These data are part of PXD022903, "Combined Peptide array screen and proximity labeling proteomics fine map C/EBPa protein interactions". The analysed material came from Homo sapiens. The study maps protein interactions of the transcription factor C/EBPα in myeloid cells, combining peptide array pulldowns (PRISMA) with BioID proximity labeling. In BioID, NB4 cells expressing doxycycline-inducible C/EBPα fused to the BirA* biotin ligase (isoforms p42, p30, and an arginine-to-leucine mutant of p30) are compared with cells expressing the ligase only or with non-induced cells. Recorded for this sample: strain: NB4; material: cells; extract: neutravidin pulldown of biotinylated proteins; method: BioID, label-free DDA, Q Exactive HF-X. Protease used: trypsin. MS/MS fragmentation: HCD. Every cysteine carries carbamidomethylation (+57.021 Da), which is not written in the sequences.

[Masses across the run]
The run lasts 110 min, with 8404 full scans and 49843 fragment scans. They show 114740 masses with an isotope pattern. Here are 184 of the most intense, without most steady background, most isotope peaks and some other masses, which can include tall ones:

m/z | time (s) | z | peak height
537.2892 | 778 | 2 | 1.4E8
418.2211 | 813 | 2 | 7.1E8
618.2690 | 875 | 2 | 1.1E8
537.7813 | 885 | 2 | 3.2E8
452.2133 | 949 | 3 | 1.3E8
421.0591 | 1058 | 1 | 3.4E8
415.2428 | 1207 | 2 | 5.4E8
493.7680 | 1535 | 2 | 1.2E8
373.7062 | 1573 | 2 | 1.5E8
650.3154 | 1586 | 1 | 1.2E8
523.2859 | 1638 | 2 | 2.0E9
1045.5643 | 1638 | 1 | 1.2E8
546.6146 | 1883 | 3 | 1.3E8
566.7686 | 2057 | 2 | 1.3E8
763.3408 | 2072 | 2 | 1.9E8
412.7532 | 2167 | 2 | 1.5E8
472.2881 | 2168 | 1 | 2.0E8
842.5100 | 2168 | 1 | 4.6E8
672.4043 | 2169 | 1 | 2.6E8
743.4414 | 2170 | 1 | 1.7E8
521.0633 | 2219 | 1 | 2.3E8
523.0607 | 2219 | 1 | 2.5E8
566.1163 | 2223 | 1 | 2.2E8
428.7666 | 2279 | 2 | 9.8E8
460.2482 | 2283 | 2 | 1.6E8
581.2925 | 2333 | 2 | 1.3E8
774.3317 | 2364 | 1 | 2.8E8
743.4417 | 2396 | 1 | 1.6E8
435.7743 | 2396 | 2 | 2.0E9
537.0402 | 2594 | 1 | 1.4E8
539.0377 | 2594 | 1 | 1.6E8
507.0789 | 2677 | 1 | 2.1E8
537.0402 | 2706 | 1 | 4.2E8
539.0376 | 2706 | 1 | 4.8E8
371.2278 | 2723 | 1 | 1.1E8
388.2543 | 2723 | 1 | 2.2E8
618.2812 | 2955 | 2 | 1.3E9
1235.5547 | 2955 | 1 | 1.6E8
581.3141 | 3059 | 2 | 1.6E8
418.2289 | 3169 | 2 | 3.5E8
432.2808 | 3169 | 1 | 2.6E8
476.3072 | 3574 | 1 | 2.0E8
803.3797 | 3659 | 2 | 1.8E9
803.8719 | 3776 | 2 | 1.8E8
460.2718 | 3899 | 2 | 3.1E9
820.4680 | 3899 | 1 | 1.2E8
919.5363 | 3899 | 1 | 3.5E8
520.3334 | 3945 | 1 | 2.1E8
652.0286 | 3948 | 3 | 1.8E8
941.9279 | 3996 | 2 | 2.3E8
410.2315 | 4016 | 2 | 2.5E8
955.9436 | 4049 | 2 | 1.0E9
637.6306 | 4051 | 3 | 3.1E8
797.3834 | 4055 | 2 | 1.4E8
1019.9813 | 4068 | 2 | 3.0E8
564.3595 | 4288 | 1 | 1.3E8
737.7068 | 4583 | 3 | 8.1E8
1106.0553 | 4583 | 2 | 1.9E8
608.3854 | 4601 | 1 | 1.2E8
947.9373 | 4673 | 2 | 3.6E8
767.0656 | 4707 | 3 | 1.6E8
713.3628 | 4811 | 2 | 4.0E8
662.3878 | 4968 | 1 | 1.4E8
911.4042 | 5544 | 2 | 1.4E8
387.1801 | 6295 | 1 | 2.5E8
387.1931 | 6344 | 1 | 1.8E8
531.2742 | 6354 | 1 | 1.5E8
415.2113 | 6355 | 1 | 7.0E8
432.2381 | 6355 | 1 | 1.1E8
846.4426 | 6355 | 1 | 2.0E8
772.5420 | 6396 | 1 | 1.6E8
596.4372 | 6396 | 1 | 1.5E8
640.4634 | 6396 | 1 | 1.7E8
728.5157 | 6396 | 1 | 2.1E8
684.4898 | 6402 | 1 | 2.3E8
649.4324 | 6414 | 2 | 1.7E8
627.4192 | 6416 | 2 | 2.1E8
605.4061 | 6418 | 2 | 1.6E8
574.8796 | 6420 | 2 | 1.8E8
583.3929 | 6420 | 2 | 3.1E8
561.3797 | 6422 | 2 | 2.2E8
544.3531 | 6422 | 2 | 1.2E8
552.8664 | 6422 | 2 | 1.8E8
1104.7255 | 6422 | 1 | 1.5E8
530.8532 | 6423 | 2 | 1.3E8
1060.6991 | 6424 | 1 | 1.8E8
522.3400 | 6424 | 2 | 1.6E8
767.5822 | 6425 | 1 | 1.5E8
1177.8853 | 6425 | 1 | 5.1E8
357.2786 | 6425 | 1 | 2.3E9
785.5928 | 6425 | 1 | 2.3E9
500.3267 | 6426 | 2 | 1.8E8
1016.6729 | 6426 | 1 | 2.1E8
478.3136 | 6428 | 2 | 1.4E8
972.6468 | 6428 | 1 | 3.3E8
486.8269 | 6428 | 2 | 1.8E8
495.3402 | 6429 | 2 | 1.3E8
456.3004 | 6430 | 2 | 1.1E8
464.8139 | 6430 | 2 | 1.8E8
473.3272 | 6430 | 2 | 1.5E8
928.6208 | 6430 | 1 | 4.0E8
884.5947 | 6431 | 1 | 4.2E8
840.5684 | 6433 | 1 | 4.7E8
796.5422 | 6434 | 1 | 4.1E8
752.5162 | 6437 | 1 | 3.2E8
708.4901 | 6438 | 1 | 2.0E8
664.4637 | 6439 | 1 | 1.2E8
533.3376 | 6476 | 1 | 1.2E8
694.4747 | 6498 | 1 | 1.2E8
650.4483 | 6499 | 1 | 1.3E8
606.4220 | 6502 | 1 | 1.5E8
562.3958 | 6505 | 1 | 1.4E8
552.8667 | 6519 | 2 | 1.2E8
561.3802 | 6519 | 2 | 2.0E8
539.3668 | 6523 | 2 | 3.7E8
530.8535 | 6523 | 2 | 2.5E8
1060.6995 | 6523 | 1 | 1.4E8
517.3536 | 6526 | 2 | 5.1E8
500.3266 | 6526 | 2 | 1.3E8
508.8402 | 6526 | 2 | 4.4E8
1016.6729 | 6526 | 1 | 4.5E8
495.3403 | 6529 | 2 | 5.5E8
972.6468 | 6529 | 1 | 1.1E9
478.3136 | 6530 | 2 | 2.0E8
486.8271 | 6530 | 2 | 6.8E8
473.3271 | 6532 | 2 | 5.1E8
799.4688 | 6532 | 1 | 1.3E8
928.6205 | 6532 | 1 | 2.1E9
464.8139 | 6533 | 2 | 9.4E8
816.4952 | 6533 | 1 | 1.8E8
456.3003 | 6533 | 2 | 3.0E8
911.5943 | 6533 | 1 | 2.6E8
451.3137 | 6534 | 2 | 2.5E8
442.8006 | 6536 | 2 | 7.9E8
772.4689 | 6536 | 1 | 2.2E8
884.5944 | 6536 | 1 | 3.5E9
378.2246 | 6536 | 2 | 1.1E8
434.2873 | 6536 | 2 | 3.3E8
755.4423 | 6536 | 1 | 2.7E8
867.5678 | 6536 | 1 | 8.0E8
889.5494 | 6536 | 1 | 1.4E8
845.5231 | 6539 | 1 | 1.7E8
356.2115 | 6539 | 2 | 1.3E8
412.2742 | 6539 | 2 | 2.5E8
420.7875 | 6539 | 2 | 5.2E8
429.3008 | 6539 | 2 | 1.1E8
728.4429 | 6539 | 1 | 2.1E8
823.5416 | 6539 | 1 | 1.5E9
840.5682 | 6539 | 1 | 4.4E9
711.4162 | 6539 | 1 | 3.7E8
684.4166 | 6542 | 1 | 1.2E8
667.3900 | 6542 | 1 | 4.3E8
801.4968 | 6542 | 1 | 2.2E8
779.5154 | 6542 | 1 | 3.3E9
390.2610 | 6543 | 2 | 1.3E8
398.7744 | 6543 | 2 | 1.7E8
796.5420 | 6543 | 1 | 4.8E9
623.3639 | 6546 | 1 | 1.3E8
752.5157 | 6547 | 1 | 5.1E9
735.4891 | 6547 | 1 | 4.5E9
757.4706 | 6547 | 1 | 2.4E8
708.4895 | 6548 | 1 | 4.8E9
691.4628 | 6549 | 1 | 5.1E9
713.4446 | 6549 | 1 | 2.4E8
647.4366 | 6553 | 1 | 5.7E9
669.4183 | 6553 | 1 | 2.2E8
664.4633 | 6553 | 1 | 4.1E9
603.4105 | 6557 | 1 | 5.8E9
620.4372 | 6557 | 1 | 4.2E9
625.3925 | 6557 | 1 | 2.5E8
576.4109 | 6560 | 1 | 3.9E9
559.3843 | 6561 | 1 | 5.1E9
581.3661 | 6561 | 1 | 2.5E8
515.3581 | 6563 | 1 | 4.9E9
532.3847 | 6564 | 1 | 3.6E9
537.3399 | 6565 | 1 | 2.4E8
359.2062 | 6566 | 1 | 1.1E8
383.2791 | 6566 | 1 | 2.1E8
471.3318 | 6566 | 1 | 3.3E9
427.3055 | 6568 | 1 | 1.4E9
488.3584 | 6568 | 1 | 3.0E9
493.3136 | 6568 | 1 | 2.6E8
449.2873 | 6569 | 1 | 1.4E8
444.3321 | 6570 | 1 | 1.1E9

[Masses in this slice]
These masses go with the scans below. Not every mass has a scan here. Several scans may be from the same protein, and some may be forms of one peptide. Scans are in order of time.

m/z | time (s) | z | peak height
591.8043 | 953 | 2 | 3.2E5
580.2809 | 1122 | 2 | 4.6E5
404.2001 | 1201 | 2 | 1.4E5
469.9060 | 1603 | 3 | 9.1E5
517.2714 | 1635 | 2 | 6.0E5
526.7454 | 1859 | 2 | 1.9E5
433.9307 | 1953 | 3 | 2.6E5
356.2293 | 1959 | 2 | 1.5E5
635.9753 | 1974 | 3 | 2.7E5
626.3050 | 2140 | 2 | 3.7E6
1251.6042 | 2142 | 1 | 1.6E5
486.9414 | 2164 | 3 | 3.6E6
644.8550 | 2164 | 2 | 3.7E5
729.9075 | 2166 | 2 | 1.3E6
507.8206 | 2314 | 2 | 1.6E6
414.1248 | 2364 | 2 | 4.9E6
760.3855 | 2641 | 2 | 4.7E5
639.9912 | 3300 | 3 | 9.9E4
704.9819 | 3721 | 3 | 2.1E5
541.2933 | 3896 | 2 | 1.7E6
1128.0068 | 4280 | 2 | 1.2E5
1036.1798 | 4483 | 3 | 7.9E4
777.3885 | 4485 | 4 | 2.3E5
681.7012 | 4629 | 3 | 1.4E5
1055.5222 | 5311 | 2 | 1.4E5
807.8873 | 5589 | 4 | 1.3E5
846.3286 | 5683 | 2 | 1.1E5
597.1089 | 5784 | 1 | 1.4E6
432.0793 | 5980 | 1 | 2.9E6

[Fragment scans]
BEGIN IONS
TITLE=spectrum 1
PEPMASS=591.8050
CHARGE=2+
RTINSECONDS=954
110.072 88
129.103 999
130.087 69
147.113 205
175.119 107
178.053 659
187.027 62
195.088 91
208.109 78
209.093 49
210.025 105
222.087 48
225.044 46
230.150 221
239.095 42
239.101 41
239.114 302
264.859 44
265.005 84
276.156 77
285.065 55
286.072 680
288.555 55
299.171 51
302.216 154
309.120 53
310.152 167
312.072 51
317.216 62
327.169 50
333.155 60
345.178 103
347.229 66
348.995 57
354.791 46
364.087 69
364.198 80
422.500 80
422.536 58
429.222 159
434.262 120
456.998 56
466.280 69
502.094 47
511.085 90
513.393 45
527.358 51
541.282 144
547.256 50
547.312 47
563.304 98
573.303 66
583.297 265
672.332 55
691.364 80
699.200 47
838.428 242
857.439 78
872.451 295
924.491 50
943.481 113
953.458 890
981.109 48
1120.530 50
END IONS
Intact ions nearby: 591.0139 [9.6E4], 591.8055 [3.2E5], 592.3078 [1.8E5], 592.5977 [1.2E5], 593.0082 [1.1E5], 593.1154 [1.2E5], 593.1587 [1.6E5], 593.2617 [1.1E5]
Ion assignments: y(1) +K (147.113) | y(3) +SI (347.229) | y(4) +S (434.262) | y(5) +E (563.304) | y(6) +Q (691.364) | y(7) +F (838.428) | y(8) +D (953.458) | y(9)^2 +K (541.282) | b(2) +TK (230.150) | b(3) +D (345.178) | y(1)-H2O (129.103) | y(1)-NH3 (130.087) | b(3)-H2O (327.169) | parent-NH3^2 (583.297)
Peptide: TKDFQESSIK
Est. probability: 99%
Source protein: BRCA1-A complex subunit RAP80 (UIMC1, Q96RL1)

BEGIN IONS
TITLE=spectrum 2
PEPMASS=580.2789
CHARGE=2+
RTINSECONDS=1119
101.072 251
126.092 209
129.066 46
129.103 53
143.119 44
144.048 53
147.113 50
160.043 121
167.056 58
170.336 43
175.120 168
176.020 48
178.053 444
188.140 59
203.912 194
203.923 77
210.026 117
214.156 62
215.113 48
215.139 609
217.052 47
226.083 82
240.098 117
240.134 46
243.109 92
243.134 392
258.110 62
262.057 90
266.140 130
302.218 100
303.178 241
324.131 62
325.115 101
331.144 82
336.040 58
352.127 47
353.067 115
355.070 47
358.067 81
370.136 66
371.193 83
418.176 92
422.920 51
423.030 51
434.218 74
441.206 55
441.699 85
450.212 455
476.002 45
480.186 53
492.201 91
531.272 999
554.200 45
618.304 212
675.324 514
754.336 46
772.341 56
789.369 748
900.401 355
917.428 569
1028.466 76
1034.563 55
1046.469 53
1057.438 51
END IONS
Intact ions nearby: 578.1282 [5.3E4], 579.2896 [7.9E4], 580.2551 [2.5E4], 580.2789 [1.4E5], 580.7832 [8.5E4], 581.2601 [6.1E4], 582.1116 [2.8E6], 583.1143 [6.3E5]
Ion assignments: y(1) +R (175.120) | y(3) +GA (303.178) | y(4) +M (434.218) | y(5) +P (531.272) | y(5)^2 (266.140) | y(6) +S (618.304) | y(7) +G (675.324) | y(8) +N (789.369) | y(9) +Q (917.428) | y(10) +E (1046.469) | b(2) +LE (243.134) | b(3) +Q (371.193) | y(8)-NH3 (772.341) | y(9)-NH3 (900.401) | y(9)-H2O^2 (450.212) | y(10)-H2O (1028.466) | a(2) (215.139) | GA internal (129.066) | QN-CO internal (215.113) | EQ-H2O internal (240.098) | QN internal (243.109) | EQ internal (258.110) | imm. Q (101.072)
Peptide: LEQNGSPMGAR
Est. probability: 99%
Source protein: DNA-binding protein SATB2 (SATB2, Q9UPW6)

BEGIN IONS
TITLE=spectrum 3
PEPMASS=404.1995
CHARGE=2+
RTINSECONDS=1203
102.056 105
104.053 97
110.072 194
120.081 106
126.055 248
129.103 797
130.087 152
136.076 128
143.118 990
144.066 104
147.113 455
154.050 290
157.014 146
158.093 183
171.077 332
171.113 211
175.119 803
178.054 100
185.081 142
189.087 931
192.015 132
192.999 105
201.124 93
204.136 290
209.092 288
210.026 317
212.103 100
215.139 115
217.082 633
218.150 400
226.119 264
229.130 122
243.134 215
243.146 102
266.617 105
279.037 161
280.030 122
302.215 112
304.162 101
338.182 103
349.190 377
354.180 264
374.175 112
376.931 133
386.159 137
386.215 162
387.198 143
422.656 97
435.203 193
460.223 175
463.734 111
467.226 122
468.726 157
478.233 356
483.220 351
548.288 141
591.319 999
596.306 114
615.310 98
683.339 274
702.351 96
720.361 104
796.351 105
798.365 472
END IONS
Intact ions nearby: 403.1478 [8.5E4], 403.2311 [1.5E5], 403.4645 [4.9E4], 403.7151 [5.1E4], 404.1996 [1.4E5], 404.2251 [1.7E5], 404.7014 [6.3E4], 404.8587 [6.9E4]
Ion assignments: y(1) +K (147.113) | y(2) +A (218.150) | y(3) +M (349.190) | y(4) +E (478.233) | y(5) +L (591.319) | y(6) +E (720.361) | b(2) +SE (217.082) | y(1)-H2O (129.103) | y(1)-NH3 (130.087) | y(2)-NH3 (201.124) | y(4)-H2O (460.223) | y(6)-H2O (702.351) | a(2) (189.087) | LEM internal (374.175) | imm. E (102.056) | imm. M (104.053)
Peptide: SELEMAK
Est. probability: 70%
Close rivals: SEIEMAK, 25%
Source protein: Protein lin-37 homolog (LIN37, Q96GY3) (or a close relative)

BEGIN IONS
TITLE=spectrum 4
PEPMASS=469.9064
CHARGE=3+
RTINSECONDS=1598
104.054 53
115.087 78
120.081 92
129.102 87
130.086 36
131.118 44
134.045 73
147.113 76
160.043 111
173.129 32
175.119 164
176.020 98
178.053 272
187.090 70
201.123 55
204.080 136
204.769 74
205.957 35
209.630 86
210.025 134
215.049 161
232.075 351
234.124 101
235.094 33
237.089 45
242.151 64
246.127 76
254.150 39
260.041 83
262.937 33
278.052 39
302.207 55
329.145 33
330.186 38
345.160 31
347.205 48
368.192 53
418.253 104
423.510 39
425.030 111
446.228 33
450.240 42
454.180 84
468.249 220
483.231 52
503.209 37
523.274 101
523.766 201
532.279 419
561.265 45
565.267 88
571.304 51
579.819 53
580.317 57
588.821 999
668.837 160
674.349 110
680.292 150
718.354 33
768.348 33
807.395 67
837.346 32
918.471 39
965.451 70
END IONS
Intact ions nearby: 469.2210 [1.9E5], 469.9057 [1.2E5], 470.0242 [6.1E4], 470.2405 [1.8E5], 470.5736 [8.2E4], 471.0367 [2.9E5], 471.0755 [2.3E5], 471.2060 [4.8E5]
Ion assignments: y(1) +R (175.119) | y(3) +SR (418.253) | y(3)^2 (209.630) | y(6)^2 +TTD (368.192) | y(8)^2 +SL (468.249) | y(9)^2 +Q (532.279) | y(10)^2 +L (588.821) | y(11)^2 +C (668.837) | y(11)^3 (446.228) | b(2) +AC (232.075) | b(3) +L (345.160) | y(6)-NH3 (718.354) | y(8)-NH3 (918.471) | y(9)-H2O^2 (523.274) | y(9)-NH3^2 (523.766) | y(10)-H2O^2 (579.819) | a(2) (204.080) | SL-CO internal (173.129) | SL internal (201.123) | LQ internal (242.151) | y(10)-H2O^2 13C (580.317)
Peptide: ACLQSLTTDSRR
Est. probability: 99%
Source protein: Zinc finger E-box-binding homeobox 2 (ZEB2, O60315)

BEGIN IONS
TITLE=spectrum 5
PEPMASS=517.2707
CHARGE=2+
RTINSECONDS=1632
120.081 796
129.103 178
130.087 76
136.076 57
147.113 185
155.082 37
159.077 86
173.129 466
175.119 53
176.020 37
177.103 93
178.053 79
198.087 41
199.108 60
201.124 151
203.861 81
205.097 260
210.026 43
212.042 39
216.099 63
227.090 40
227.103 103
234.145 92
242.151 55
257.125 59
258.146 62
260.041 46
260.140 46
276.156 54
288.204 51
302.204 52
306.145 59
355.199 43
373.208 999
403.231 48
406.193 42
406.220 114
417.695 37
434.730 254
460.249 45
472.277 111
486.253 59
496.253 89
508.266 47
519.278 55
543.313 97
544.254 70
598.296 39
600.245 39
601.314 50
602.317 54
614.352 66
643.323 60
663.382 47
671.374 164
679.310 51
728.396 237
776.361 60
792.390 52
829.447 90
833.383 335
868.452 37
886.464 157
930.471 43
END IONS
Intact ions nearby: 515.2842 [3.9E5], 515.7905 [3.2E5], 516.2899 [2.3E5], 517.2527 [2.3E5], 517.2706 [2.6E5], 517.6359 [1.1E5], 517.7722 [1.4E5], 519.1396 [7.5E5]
Ion assignments: y(1) +K (147.113) | y(2) +E (276.156) | y(3) +P (373.208) | y(4) +V (472.277) | y(5) +A (543.313) | y(6) +A (614.352) | y(7) +G (671.374) | y(8) +G (728.396) | y(9) +T (829.447) | y(10) +G (886.464) | b(2) +FG (205.097) | b(3) +T (306.145) | y(1)-H2O (129.103) | y(1)-NH3 (130.087) | y(2)-H2O (258.146) | y(3)-H2O (355.199) | y(9)-H2O^2 (406.220) | y(10)-H2O (868.452) | y(10)-H2O^2 (434.730) | b(7)-H2O (544.254) | b(8)-H2O (643.323) | a(2) (177.103) | parent-H2O^2 (508.266) | GT internal (159.077) | GTG-H2O internal (198.087) | PE-CO internal (199.108) | GTG internal (216.099) | PE internal (227.103) | AAV internal (242.151) | GGAA internal (257.125) | imm. F (120.081)
Peptide: FGTGGAAVPEK
Est. probability: 99%
Source protein: Elongin-A (ELOA, Q14241)

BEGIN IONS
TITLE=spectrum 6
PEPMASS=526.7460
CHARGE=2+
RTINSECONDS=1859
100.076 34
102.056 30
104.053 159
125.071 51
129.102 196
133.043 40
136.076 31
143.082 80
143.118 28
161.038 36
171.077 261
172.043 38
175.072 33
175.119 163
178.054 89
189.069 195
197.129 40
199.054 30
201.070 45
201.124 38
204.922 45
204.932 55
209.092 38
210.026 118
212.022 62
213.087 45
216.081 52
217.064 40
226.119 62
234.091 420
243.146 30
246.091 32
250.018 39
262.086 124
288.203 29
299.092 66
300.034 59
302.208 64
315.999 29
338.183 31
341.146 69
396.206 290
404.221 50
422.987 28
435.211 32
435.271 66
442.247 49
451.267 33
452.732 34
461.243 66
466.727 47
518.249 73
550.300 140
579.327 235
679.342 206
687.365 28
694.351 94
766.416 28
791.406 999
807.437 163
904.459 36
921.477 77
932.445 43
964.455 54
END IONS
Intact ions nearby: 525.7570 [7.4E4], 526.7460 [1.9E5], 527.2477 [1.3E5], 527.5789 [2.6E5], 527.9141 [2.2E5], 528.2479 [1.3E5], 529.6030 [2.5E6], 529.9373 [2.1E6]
Ion assignments: y(1) +R (175.119) | y(2) +Y (338.183) | y(3) +L (451.267) | y(4) +Q (579.327) | y(5) +D (694.351) | y(6) +P (791.406) | y(6)^2 (396.206) | b(2) +CT (262.086) | a(1) (133.043) | a(2) (234.091) | PD internal (213.087) | PDQ internal (341.146) | imm. Y (136.076)
Peptide: CTPDQLYR
Est. probability: 99%
Source protein: Elongin-A (ELOA, Q14241)

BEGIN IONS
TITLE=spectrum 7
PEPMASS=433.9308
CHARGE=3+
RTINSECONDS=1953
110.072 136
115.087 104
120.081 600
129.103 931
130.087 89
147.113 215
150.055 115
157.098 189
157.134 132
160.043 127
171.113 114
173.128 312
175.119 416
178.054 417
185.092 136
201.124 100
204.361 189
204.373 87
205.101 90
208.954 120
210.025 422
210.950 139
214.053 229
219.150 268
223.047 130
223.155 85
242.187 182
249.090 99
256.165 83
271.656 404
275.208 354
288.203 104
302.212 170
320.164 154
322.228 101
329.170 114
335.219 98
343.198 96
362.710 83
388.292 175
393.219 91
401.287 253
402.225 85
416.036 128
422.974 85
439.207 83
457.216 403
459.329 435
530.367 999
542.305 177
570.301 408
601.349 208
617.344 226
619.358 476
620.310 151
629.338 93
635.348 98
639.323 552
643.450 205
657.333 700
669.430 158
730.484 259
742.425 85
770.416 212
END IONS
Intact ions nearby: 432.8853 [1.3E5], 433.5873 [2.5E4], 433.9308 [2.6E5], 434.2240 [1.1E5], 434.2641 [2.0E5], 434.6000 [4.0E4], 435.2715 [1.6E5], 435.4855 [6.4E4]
Ion assignments: y(1) +K (147.113) | y(2) +K (275.208) | y(3) +L (388.292) | y(4) +A (459.329) | y(5) +A (530.367) | y(6) +L (643.450) | y(6)^2 (322.228) | y(7) +S (730.484) | b(4) (457.216) | b(5) +L (570.301) | b(6) +S (657.333) | b(6)^2 (329.170) | b(7) +L (770.416) | y(1)-H2O (129.103) | y(1)-NH3 (130.087) | b(4)-H2O (439.207) | b(6)-H2O (639.323) | b(6)-H2O^2 (320.164) | a(5) (542.305) | a(6) (629.338) | a(7) (742.425) | LAA internal (256.165) | SLAA internal (343.198)
Peptide: ERNGLSLAALKK
Est. probability: 99%
Source protein: Histone H1.5 (H1-5, P16401)

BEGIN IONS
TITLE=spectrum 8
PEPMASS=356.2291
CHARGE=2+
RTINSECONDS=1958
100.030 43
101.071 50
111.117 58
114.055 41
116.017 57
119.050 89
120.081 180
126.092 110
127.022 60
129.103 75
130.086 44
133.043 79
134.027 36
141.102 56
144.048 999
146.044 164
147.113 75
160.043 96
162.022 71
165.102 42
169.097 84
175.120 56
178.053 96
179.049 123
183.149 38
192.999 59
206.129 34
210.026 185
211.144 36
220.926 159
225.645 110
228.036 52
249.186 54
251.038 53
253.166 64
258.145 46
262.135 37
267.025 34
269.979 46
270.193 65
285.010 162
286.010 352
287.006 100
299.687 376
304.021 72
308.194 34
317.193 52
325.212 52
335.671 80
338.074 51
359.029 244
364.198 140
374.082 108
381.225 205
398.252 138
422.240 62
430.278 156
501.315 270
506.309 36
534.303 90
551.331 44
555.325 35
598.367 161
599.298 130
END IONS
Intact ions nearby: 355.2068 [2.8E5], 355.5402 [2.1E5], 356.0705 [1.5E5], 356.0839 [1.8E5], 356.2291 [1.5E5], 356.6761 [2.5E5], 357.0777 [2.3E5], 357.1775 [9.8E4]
Ion assignments: y(1) +R (175.120) | y(3) +AA (317.193) | y(4) +L (430.278) | y(5) +A (501.315) | y(6) +P (598.367) | y(6)^2 (299.687) | b(2) +LP (211.144) | a(2) (183.149)
Peptide: LPALAAR
Est. probability: 99%
Source protein: ATPase MORC2 (MORC2, Q9Y6X9) (or a close relative)

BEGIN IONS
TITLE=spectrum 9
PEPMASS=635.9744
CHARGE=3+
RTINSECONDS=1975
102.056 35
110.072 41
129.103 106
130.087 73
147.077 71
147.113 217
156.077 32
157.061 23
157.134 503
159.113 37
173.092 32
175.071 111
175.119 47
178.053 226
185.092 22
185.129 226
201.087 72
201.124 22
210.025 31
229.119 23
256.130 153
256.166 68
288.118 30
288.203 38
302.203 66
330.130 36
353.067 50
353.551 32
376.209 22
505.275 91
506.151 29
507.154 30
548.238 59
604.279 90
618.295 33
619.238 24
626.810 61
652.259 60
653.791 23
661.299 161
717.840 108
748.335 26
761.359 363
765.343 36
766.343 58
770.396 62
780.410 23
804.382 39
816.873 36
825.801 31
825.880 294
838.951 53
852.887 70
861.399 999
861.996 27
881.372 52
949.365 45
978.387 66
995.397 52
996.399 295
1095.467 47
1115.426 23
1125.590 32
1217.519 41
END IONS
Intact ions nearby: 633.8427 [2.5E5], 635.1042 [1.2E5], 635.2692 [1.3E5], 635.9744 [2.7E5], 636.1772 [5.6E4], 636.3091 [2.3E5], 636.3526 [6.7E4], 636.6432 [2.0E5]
Ion assignments: y(1) +R (175.119) | y(5) (505.275) | y(8) +PSD (804.382) | y(11)^2 +SCR (604.279) | y(12)^2 +N (661.299) | y(13)^2 +L (717.840) | y(14)^2 +S (761.359) | y(15)^2 +E (825.880) | y(16)^2 +A (861.399) | b(2) +AI (185.129) | b(3) +A (256.166) | y(15)-H2O^2 (816.873) | y(16)-NH3^2 (852.887) | a(2) (157.134) | AT internal (173.092) | PS internal (185.092) | AE internal (201.087) | SL internal (201.124) | AES internal (288.118) | imm. E (102.056)
Peptide: AIAESLNSCRPSDASATR
Est. probability: 99%
Source protein: BRCA1-A complex subunit RAP80 (UIMC1, Q96RL1)

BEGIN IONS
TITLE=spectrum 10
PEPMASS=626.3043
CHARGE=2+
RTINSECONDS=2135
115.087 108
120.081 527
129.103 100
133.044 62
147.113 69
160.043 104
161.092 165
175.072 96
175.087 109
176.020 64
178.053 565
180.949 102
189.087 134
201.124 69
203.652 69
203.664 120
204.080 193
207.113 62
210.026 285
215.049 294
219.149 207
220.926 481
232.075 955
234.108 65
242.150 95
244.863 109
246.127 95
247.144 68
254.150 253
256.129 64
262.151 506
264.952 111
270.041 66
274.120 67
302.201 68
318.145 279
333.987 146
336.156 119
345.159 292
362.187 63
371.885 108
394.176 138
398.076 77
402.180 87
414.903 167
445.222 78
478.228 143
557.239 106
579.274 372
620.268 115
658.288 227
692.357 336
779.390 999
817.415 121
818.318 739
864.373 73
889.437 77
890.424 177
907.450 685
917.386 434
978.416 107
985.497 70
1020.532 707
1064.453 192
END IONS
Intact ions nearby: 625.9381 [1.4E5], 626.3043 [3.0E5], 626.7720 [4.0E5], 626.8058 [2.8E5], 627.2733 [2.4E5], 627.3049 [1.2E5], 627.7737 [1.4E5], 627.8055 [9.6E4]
Relative to scan 4, the neutral mass is about 156.10 Da lighter. Recurring here: that scan's b(2) and b(3). Moved by the same mass: scan 4's y(3) to 262.151 (y(2) here).
Ion assignments: y(2) +SR (262.151) | y(4) +TD (478.228) | y(5) +T (579.274) | y(6) +L (692.357) | y(7) +S (779.390) | y(8) +Q (907.450) | y(9) +L (1020.532) | b(2) +AC (232.075) | b(3) +L (345.159) | y(8)-H2O (889.437) | y(8)-NH3 (890.424) | y(8)-H2O^2 (445.222) | a(2) (204.080) | SL internal (201.124) | LQ internal (242.150) | CL-CO internal (246.127) | CL internal (274.120) | CLQ internal (402.180) | imm. C(cam) (133.044)
Peptide: ACLQSLTTDSR
Est. probability: 99%
Source protein: Zinc finger E-box-binding homeobox 2 (ZEB2, O60315)

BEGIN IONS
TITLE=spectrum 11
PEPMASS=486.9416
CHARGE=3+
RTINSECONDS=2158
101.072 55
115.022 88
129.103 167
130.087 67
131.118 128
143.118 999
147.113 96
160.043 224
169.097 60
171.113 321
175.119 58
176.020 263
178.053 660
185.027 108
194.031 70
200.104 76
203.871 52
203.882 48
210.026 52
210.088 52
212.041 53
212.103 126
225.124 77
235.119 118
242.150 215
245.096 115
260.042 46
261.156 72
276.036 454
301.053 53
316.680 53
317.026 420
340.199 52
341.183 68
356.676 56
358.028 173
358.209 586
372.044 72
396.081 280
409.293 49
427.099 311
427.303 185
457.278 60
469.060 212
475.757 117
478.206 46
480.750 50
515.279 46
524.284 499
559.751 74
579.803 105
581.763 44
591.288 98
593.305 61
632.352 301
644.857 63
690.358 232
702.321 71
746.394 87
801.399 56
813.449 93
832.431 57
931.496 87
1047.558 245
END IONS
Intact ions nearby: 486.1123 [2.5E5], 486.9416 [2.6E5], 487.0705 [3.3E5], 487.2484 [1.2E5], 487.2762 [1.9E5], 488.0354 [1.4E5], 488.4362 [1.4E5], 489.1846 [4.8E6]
Ion assignments: y(1) +K (147.113) | y(2) +N (261.156) | y(3) +P (358.209) | y(4) +V (457.278) | y(7) +ENI (813.449) | y(8)^2 +H (475.757) | y(9) +P (1047.558) | y(9)^2 (524.284) | y(11)^2 +LQ (644.857) | b(2) +AV (171.113) | y(1)-H2O (129.103) | y(1)-NH3 (130.087) | y(3)-H2O (340.199) | y(3)-NH3 (341.183) | y(9)-H2O^2 (515.279) | y(10)-NH3^2 (579.803) | a(2) (143.118) | PHEN internal (478.206) | PHENI internal (591.288) | PHENIV internal (690.358) | imm. Q (101.072)
Peptide: AVLQPHENIVPNK
Est. probability: 99%
Source protein: Zinc finger E-box-binding homeobox 2 (ZEB2, O60315)

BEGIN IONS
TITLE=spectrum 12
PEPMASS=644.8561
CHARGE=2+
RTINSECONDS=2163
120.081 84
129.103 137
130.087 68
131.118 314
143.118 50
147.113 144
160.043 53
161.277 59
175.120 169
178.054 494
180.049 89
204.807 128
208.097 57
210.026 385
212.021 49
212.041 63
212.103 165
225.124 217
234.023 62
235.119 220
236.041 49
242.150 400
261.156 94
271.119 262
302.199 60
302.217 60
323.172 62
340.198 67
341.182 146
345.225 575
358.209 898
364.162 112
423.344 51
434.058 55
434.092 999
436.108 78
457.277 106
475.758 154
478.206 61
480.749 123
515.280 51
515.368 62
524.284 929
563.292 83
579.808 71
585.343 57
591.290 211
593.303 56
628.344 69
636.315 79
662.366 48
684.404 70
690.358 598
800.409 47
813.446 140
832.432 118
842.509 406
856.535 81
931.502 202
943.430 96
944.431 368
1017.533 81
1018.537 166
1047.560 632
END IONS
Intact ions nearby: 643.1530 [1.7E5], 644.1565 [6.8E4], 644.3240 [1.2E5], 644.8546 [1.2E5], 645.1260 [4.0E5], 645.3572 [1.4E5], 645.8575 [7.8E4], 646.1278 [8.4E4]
Relative to scan 11, this peptide measures about 170.11 Da lighter. The two peak together, so the shorter may have broken off the longer in the ion source. Recurring here: scan 11's y(1), y(2), y(3), y(4), y(7), y(8)^2, y(9) and y(9)^2.
Ion assignments: y(1) +K (147.113) | y(2) +N (261.156) | y(3) +P (358.209) | y(4) +V (457.277) | y(6) +NI (684.404) | y(7) +E (813.446) | y(8)^2 +H (475.758) | y(9) +P (1047.560) | y(9)^2 (524.284) | b(2) +LQ (242.150) | b(7) (832.432) | b(8) +V (931.502) | y(1)-H2O (129.103) | y(1)-NH3 (130.087) | y(3)-H2O (340.198) | y(3)-NH3 (341.182) | y(9)-H2O^2 (515.280) | b(2)-NH3 (225.124) | b(10)-NH3^2 (563.292) | PHE internal (364.162) | PHEN internal (478.206) | PHENI internal (591.290) | PHENIV internal (690.358)
Peptide: LQPHENIVPNK
Est. probability: 99%
Source protein: Zinc finger E-box-binding homeobox 2 (ZEB2, O60315)

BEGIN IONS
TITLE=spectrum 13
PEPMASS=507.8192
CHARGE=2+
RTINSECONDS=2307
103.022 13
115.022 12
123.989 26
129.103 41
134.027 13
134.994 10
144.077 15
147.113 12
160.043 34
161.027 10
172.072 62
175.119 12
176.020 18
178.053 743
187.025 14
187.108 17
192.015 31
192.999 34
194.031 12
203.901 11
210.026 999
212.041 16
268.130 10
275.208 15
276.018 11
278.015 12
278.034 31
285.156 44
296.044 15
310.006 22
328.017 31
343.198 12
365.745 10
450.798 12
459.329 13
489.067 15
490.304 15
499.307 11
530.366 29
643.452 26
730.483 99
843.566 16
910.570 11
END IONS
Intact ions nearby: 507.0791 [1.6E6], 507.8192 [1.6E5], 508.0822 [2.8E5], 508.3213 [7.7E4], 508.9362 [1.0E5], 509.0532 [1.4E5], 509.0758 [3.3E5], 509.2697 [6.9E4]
Compared with scan 7, this peptide measures about 285.15 Da lighter. Recurring here: scan 7's y(1), y(2), y(4), y(5), y(6) and y(7). Moved by the same mass: scan 7's b(4) to 172.072 (b(2) here), b(5) to 285.156 (b(3) here).
Ion assignments: y(1) +K (147.113) | y(2) +K (275.208) | y(4) +AL (459.329) | y(5) +A (530.366) | y(6) +L (643.452) | y(7) +S (730.483) | y(7)^2 (365.745) | y(8) +L (843.566) | y(9)^2 +G (450.798) | b(2) +NG (172.072) | b(3) +L (285.156) | y(1)-H2O (129.103) | b(3)-NH3 (268.130) | a(2) (144.077) | parent-NH3^2 (499.307)
Peptide: NGLSLAALKK
Est. probability: 90%
Source protein: Histone H1.5 (H1-5, P16401)

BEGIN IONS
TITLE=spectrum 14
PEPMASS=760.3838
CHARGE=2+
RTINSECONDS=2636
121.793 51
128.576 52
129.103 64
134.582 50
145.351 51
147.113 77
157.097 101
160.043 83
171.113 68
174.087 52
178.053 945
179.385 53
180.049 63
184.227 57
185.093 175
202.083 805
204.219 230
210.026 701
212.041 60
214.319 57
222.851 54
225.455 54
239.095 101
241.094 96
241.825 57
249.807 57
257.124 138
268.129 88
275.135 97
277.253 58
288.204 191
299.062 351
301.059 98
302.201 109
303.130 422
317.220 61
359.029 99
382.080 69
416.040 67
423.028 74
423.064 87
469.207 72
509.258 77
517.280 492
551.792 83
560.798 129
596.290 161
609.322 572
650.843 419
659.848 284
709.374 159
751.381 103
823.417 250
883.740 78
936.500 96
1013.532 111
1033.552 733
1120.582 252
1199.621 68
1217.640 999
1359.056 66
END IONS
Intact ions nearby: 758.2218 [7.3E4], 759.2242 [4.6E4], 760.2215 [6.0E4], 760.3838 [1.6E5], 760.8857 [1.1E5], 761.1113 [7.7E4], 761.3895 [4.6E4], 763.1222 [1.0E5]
Ion assignments: y(1) +K (147.113) | y(5) (509.258) | y(6) +S (596.290) | y(7) +L (709.374) | y(8) +N (823.417) | y(9) +L (936.500) | y(10) +P (1033.552) | y(10)^2 (517.280) | y(11) +S (1120.582) | y(11)^2 (560.798) | y(12) +P (1217.640) | y(12)^2 (609.322) | y(13)^2 +T (659.848) | b(2) +SN (202.083) | b(3) +T (303.130) | y(1)-H2O (129.103) | y(11)-H2O^2 (551.792) | y(12)-H2O (1199.621) | y(13)-H2O^2 (650.843) | b(5)-H2O (469.207) | a(2) (174.087) | a(3) (275.135) | parent-H2O^2 (751.381) | PS-CO internal (157.097) | PS internal (185.093)
Peptide: SNTPSPLNLSSTSSK
Est. probability: 99%
Source protein: Zinc finger E-box-binding homeobox 2 (ZEB2, O60315)

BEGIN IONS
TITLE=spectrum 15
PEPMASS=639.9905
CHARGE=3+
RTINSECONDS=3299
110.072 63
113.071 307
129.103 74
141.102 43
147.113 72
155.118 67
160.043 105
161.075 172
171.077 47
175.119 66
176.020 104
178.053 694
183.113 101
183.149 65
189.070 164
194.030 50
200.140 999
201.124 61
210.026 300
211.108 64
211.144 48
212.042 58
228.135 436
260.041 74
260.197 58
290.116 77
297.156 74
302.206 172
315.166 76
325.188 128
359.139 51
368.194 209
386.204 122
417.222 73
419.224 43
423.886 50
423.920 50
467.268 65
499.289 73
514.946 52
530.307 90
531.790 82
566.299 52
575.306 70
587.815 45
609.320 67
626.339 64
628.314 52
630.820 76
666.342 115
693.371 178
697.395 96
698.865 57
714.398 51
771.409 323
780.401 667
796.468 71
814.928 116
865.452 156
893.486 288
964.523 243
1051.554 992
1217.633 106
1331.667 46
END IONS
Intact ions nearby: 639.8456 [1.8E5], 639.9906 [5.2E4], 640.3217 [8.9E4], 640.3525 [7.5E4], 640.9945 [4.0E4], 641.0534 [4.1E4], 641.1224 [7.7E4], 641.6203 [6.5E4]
Ion assignments: y(1) +K (147.113) | y(2) +L (260.197) | y(6) (714.398) | y(10) (1217.633) | y(10)^2 (609.320) | y(11) +N (1331.667) | y(11)^2 (666.342) | y(13)^2 +PI (771.409) | y(14)^2 +S (814.928) | y(15)^2 +T (865.452) | b(2) +GM (189.070) | b(3) +T (290.116) | y(1)-H2O (129.103) | b(4)-H2O (359.139) | a(2) (161.075) | imm. H (110.072)
Peptide: GMTSPINPYKDHMSVLK
Est. probability: 99%
Source protein: Zinc finger E-box-binding homeobox 2 (ZEB2, O60315)
Another precursor seems to contribute: NISAISYINQR (2+), giving y(1) (175.119) | b(2) (228.135) | b(3) (315.166) | b(4) (386.204) | y(3) (417.222) | b(5) (499.289) | y(4) (530.307) | y(5) (693.371) | y(6) (780.401) | y(7) (893.486) | y(8) (964.523) | y(9) (1051.554)

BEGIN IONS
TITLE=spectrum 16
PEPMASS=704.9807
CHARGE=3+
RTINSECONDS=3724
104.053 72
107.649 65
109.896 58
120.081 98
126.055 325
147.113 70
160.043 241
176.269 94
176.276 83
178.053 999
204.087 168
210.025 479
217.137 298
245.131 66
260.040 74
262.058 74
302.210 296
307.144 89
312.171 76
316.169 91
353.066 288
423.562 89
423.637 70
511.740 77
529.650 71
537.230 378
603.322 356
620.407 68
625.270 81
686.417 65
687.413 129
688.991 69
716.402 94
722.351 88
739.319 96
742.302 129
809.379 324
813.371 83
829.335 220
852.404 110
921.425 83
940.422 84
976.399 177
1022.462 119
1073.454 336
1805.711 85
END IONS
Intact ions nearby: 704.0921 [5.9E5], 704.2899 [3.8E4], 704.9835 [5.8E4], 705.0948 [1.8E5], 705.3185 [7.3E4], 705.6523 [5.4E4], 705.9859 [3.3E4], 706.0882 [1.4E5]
Ion assignments: y(1) +K (147.113) | y(2) +C (307.144) | y(5) +CQF (742.302) | y(6) +S (829.335) | y(7) +F (976.399) | y(8) +P (1073.454) | y(8)^2 (537.230) | y(13)^2 (813.371) | b(2) +MI (245.131) | b(5) +ENH (625.270) | b(6) +N (739.319) | b(7) +I (852.404) | b(8)-H2O (921.425) | b(9)-H2O (1022.462) | b(9)-H2O^2 (511.740) | a(2) (217.137) | imm. M (104.053) | imm. F (120.081)
Peptide: MIENHNISTPFSCQFCK
Est. probability: 99%
Source protein: Zinc finger E-box-binding homeobox 2 (ZEB2, O60315)

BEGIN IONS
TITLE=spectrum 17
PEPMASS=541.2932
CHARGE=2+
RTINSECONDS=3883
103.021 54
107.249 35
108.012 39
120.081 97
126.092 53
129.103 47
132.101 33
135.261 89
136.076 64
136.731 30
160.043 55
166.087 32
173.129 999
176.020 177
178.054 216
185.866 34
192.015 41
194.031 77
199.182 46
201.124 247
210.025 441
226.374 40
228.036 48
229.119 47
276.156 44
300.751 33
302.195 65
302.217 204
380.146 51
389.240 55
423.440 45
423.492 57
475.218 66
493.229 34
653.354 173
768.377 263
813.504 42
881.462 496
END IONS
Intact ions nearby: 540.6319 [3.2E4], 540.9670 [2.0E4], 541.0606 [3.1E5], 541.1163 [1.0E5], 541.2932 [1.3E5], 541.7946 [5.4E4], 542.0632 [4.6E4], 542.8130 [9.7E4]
Ion assignments: y(2) +EK (276.156) | y(3) +L (389.240) | y(5) +YT (653.354) | y(6) +D (768.377) | y(7) +I (881.462) | b(2) +SI (201.124) | y(1)-H2O (129.103) | a(2) (173.129) | ID internal (229.119) | DYT internal (380.146) | IDYT internal (493.229) | imm. Y (136.076)
Peptide: SIIDYTLEK
Est. probability: 99%
Source protein: Zinc finger E-box-binding homeobox 2 (ZEB2, O60315)

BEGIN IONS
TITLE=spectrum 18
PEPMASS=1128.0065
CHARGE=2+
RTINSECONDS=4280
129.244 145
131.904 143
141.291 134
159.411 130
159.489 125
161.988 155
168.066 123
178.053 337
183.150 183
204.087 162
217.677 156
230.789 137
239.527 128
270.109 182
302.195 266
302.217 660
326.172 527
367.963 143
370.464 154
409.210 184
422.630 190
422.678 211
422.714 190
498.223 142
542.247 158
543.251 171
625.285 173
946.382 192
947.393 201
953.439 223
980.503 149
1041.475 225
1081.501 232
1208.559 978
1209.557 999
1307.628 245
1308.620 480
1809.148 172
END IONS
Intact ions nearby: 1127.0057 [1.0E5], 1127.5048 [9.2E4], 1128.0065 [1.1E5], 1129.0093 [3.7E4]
Ion assignments: y(11) (1308.620) | b(9) (946.382) | b(9) 13C (947.393)
Peptide: MMEGLDDGPDFLSEEDRGLK as its M+1 isotope
Est. probability: 40%
Close rivals: something unlisted, 60%
Source protein: Sorting nexin-6 (SNX6, Q9UNH7), if the peptide is right

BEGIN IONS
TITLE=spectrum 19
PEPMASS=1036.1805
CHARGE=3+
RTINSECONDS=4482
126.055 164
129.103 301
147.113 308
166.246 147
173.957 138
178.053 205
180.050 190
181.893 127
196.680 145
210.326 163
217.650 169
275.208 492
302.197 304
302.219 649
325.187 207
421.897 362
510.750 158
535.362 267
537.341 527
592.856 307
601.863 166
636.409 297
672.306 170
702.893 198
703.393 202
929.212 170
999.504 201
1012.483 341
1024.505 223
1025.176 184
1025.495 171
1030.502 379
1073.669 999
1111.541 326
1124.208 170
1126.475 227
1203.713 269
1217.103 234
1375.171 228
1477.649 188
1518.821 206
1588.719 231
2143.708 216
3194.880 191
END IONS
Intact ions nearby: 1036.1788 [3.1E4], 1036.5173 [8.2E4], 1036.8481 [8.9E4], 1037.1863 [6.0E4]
Ion assignments: y(1) +K (147.113) | y(2) +K (275.208) | y(4) +FI (535.362) | y(5) +T (636.409) | y(9) (1073.669) | y(9)^2 (537.341) | y(10)^2 +E (601.863) | y(12)^2 +SD (702.893) | y(13) +N (1518.821) | y(22)^2 (1217.103) | b(11) (1111.541) | b(16) (1588.719) | y(1)-H2O (129.103) | y(10)-H2O^2 (592.856) | parent-NH3^3 (1030.502) | PLN internal (325.187) | y(12)^2 13C (703.393)
Peptide: ASSISLDHNSVSSSSENSDEPLNLTFIKK
Est. probability: 90%
Source protein: Zinc finger E-box-binding homeobox 2 (ZEB2, O60315)

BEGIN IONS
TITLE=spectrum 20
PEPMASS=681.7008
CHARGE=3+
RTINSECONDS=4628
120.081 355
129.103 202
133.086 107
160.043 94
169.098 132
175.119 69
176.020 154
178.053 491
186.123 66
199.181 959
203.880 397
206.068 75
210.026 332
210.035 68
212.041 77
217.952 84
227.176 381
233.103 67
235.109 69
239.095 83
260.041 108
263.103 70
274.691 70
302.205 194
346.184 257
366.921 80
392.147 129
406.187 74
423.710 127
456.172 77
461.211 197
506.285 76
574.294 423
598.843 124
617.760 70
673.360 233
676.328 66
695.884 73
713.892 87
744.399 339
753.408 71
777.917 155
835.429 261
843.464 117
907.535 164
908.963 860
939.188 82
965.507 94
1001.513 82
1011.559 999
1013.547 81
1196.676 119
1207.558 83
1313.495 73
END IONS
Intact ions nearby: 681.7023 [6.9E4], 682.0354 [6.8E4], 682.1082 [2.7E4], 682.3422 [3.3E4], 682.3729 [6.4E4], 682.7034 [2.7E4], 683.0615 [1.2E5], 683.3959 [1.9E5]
Ion assignments: y(1) +R (175.119) | y(3) +NG (346.184) | y(4) +D (461.211) | y(5) +I (574.294) | y(6) +V (673.360) | y(7) +A (744.399) | y(8) +V (843.464) | y(10) +PA (1011.559) | y(10)^2 (506.285) | y(12) +GK (1196.676) | y(12)^2 (598.843) | y(15)^2 +ETQ (777.917) | y(16)^2 +D (835.429) | y(17)^2 +F (908.963) | y(18)^2 +L (965.507) | b(2) +LL (227.176) | a(2) (199.181) | PA internal (169.098) | GK internal (186.123) | FD-CO internal (235.109) | FD internal (263.103) | FDE internal (392.147) | imm. F (120.081)
Peptide: LLFDETQGKPAVAVIDNGR
Est. probability: 99%
Source protein: Structural maintenance of chromosomes flexible hinge domain-containing protein 1 (SMCHD1, A6NHR9)

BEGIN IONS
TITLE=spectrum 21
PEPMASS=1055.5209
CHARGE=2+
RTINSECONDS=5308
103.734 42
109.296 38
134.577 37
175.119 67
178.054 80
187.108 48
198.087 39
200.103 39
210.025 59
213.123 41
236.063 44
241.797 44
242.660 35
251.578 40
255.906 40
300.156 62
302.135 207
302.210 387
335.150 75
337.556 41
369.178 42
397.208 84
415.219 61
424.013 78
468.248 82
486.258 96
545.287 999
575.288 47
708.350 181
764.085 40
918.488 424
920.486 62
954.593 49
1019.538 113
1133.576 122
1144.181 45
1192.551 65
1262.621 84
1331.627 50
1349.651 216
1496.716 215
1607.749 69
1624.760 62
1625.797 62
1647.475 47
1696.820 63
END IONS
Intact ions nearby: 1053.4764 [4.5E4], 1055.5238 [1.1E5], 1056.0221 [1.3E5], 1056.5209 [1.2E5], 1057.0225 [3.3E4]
Ion assignments: y(1) +R (175.119) | y(2) +C (335.150) | y(4) +PI (545.287) | y(5) +Y (708.350) | y(7) +PL (918.488) | y(8) +T (1019.538) | y(9) +N (1133.576) | y(10) +E (1262.621) | y(11) +S (1349.651) | y(12) +F (1496.716) | b(2) +SV (187.108) | b(3) +D (302.135) | b(4) +L (415.219) | b(5) +A (486.258) | b(11) (1192.551) | y(13)-NH3 (1607.749) | b(4)-H2O (397.208) | b(5)-H2O (468.248) | AQ internal (200.103) | DLA internal (300.156)
Peptide: SVDLAQFSENTPLYPICR
Est. probability: 99%
Source protein: Protein lin-37 homolog (LIN37, Q96GY3)

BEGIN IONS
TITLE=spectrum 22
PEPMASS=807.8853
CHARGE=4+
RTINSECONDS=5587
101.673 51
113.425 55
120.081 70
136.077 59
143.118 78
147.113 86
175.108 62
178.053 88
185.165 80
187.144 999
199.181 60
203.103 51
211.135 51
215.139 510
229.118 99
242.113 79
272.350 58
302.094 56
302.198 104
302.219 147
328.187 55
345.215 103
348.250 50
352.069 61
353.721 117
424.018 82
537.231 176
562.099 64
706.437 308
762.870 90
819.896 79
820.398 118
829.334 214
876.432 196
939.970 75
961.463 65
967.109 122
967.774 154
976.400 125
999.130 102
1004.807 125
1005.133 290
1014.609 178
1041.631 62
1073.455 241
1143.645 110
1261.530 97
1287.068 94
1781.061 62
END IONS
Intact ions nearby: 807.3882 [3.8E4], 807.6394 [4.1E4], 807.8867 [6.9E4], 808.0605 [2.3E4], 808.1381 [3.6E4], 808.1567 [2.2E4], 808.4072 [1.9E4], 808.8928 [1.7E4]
Ion assignments: y(1) +K (147.113) | y(6) (829.334) | y(7) +F (976.400) | y(8) +P (1073.455) | y(8)^2 (537.231) | y(10) +ST (1261.530) | y(21)^2 (1287.068) | y(25)^3 (1005.133) | b(2) +TL (215.139) | a(2) (187.144) | ID internal (229.118) | DLV internal (328.187) | imm. F (120.081)
Peptide: TLIDLVTDDKMIENHN[Deamidated]ISTPFSCQFCK as its M+1 isotope
Est. probability: 45%
Close rivals: TLIDLVTDDKMIEN[Deamidated]HNISTPFSCQFCK as its M+1 isotope, 40%; something unlisted, 15%
Source protein: Zinc finger E-box-binding homeobox 2 (ZEB2, O60315)

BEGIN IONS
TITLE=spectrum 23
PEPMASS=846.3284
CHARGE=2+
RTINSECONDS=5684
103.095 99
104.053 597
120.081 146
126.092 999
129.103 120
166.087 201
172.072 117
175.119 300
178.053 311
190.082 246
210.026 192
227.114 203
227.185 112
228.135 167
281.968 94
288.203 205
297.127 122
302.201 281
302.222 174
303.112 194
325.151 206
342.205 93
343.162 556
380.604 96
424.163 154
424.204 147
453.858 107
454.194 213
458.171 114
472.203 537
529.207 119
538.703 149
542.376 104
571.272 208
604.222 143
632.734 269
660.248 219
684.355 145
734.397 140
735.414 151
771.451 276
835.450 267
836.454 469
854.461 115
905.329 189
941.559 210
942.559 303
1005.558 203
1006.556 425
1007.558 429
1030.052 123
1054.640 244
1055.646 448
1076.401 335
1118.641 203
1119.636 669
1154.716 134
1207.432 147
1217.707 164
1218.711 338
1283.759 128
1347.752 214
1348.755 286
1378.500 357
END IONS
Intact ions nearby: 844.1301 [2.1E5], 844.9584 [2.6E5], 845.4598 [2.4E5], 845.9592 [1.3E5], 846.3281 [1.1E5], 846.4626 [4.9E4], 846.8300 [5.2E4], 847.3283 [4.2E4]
Ion assignments: no ion series assigned
Peptide: unassigned

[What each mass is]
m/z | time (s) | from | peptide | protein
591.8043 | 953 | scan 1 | TKDFQESSIK | UIMC1
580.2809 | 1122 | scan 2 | LEQNGSPMGAR | SATB2
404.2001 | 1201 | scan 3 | SELEMAK (I or L uncertain) | LIN37 (or a close relative)
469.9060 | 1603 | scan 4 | ACLQSLTTDSRR | ZEB2
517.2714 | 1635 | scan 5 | FGTGGAAVPEK | ELOA
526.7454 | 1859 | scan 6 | CTPDQLYR | ELOA
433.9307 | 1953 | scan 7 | ERNGLSLAALKK | H1-5
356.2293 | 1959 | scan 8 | LPALAAR | MORC2 (or a close relative)
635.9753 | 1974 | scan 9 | AIAESLNSCRPSDASATR | UIMC1
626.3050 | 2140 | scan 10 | ACLQSLTTDSR | ZEB2
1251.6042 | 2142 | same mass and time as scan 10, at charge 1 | ACLQSLTTDSR | ZEB2
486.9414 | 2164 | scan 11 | AVLQPHENIVPNK | ZEB2
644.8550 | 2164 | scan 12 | LQPHENIVPNK | ZEB2
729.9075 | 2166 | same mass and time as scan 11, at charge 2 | AVLQPHENIVPNK | ZEB2
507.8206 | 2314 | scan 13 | NGLSLAALKK | H1-5
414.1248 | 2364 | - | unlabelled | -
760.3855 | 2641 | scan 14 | SNTPSPLNLSSTSSK | ZEB2
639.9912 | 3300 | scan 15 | GMTSPINPYKDHMSVLK | ZEB2
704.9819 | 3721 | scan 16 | MIENHNISTPFSCQFCK | ZEB2
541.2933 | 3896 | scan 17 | SIIDYTLEK | ZEB2
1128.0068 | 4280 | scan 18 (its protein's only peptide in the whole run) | MMEGLDDGPDFLSEEDRGLK as its M+1 isotope (only a guess) | SNX6, if the peptide is right (rests on one peptide)
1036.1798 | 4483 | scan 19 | ASSISLDHNSVSSSSENSDEPLNLTFIKK | ZEB2
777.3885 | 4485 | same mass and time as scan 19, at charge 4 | ASSISLDHNSVSSSSENSDEPLNLTFIKK | ZEB2
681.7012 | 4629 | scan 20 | LLFDETQGKPAVAVIDNGR | SMCHD1
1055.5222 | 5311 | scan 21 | SVDLAQFSENTPLYPICR | LIN37
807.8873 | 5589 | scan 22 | TLIDLVTDDKMIENHN[Deamidated]ISTPFSCQFCK as its M+1 isotope (uncertain) | ZEB2
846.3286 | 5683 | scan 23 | unlabelled | -
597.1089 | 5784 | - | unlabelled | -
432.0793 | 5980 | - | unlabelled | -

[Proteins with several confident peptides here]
- Scans 1 and 9: 2 peptides of BRCA1-A complex subunit RAP80 (UIMC1, Q96RL1). These scans cover residues 113-130 and 373-382 of its 719 residues.
- Scans 3 and 21: 2 peptides of Protein lin-37 homolog (LIN37, Q96GY3). These scans cover residues 11-17 and 103-120 of its 246 residues. 1 of the peptides could also come from a close relative.
- Scans 4, 10, 11, 12, 14, 15, 16, 17, 19 and 22: 10 peptides of Zinc finger E-box-binding homeobox 2 (ZEB2, O60315). These scans cover residues 524-532, 538-549, 561-587, 612-624, 644-660, 780-794 and 839-867 of its 1214 residues.
- Scans 5 and 6: 2 peptides of Elongin-A (ELOA, Q14241). These scans cover residues 584-591 and 683-693 of its 772 residues.
- Scans 7 and 13: 2 peptides of Histone H1.5 (H1-5, P16401). These scans cover residues 56-67 of its 226 residues.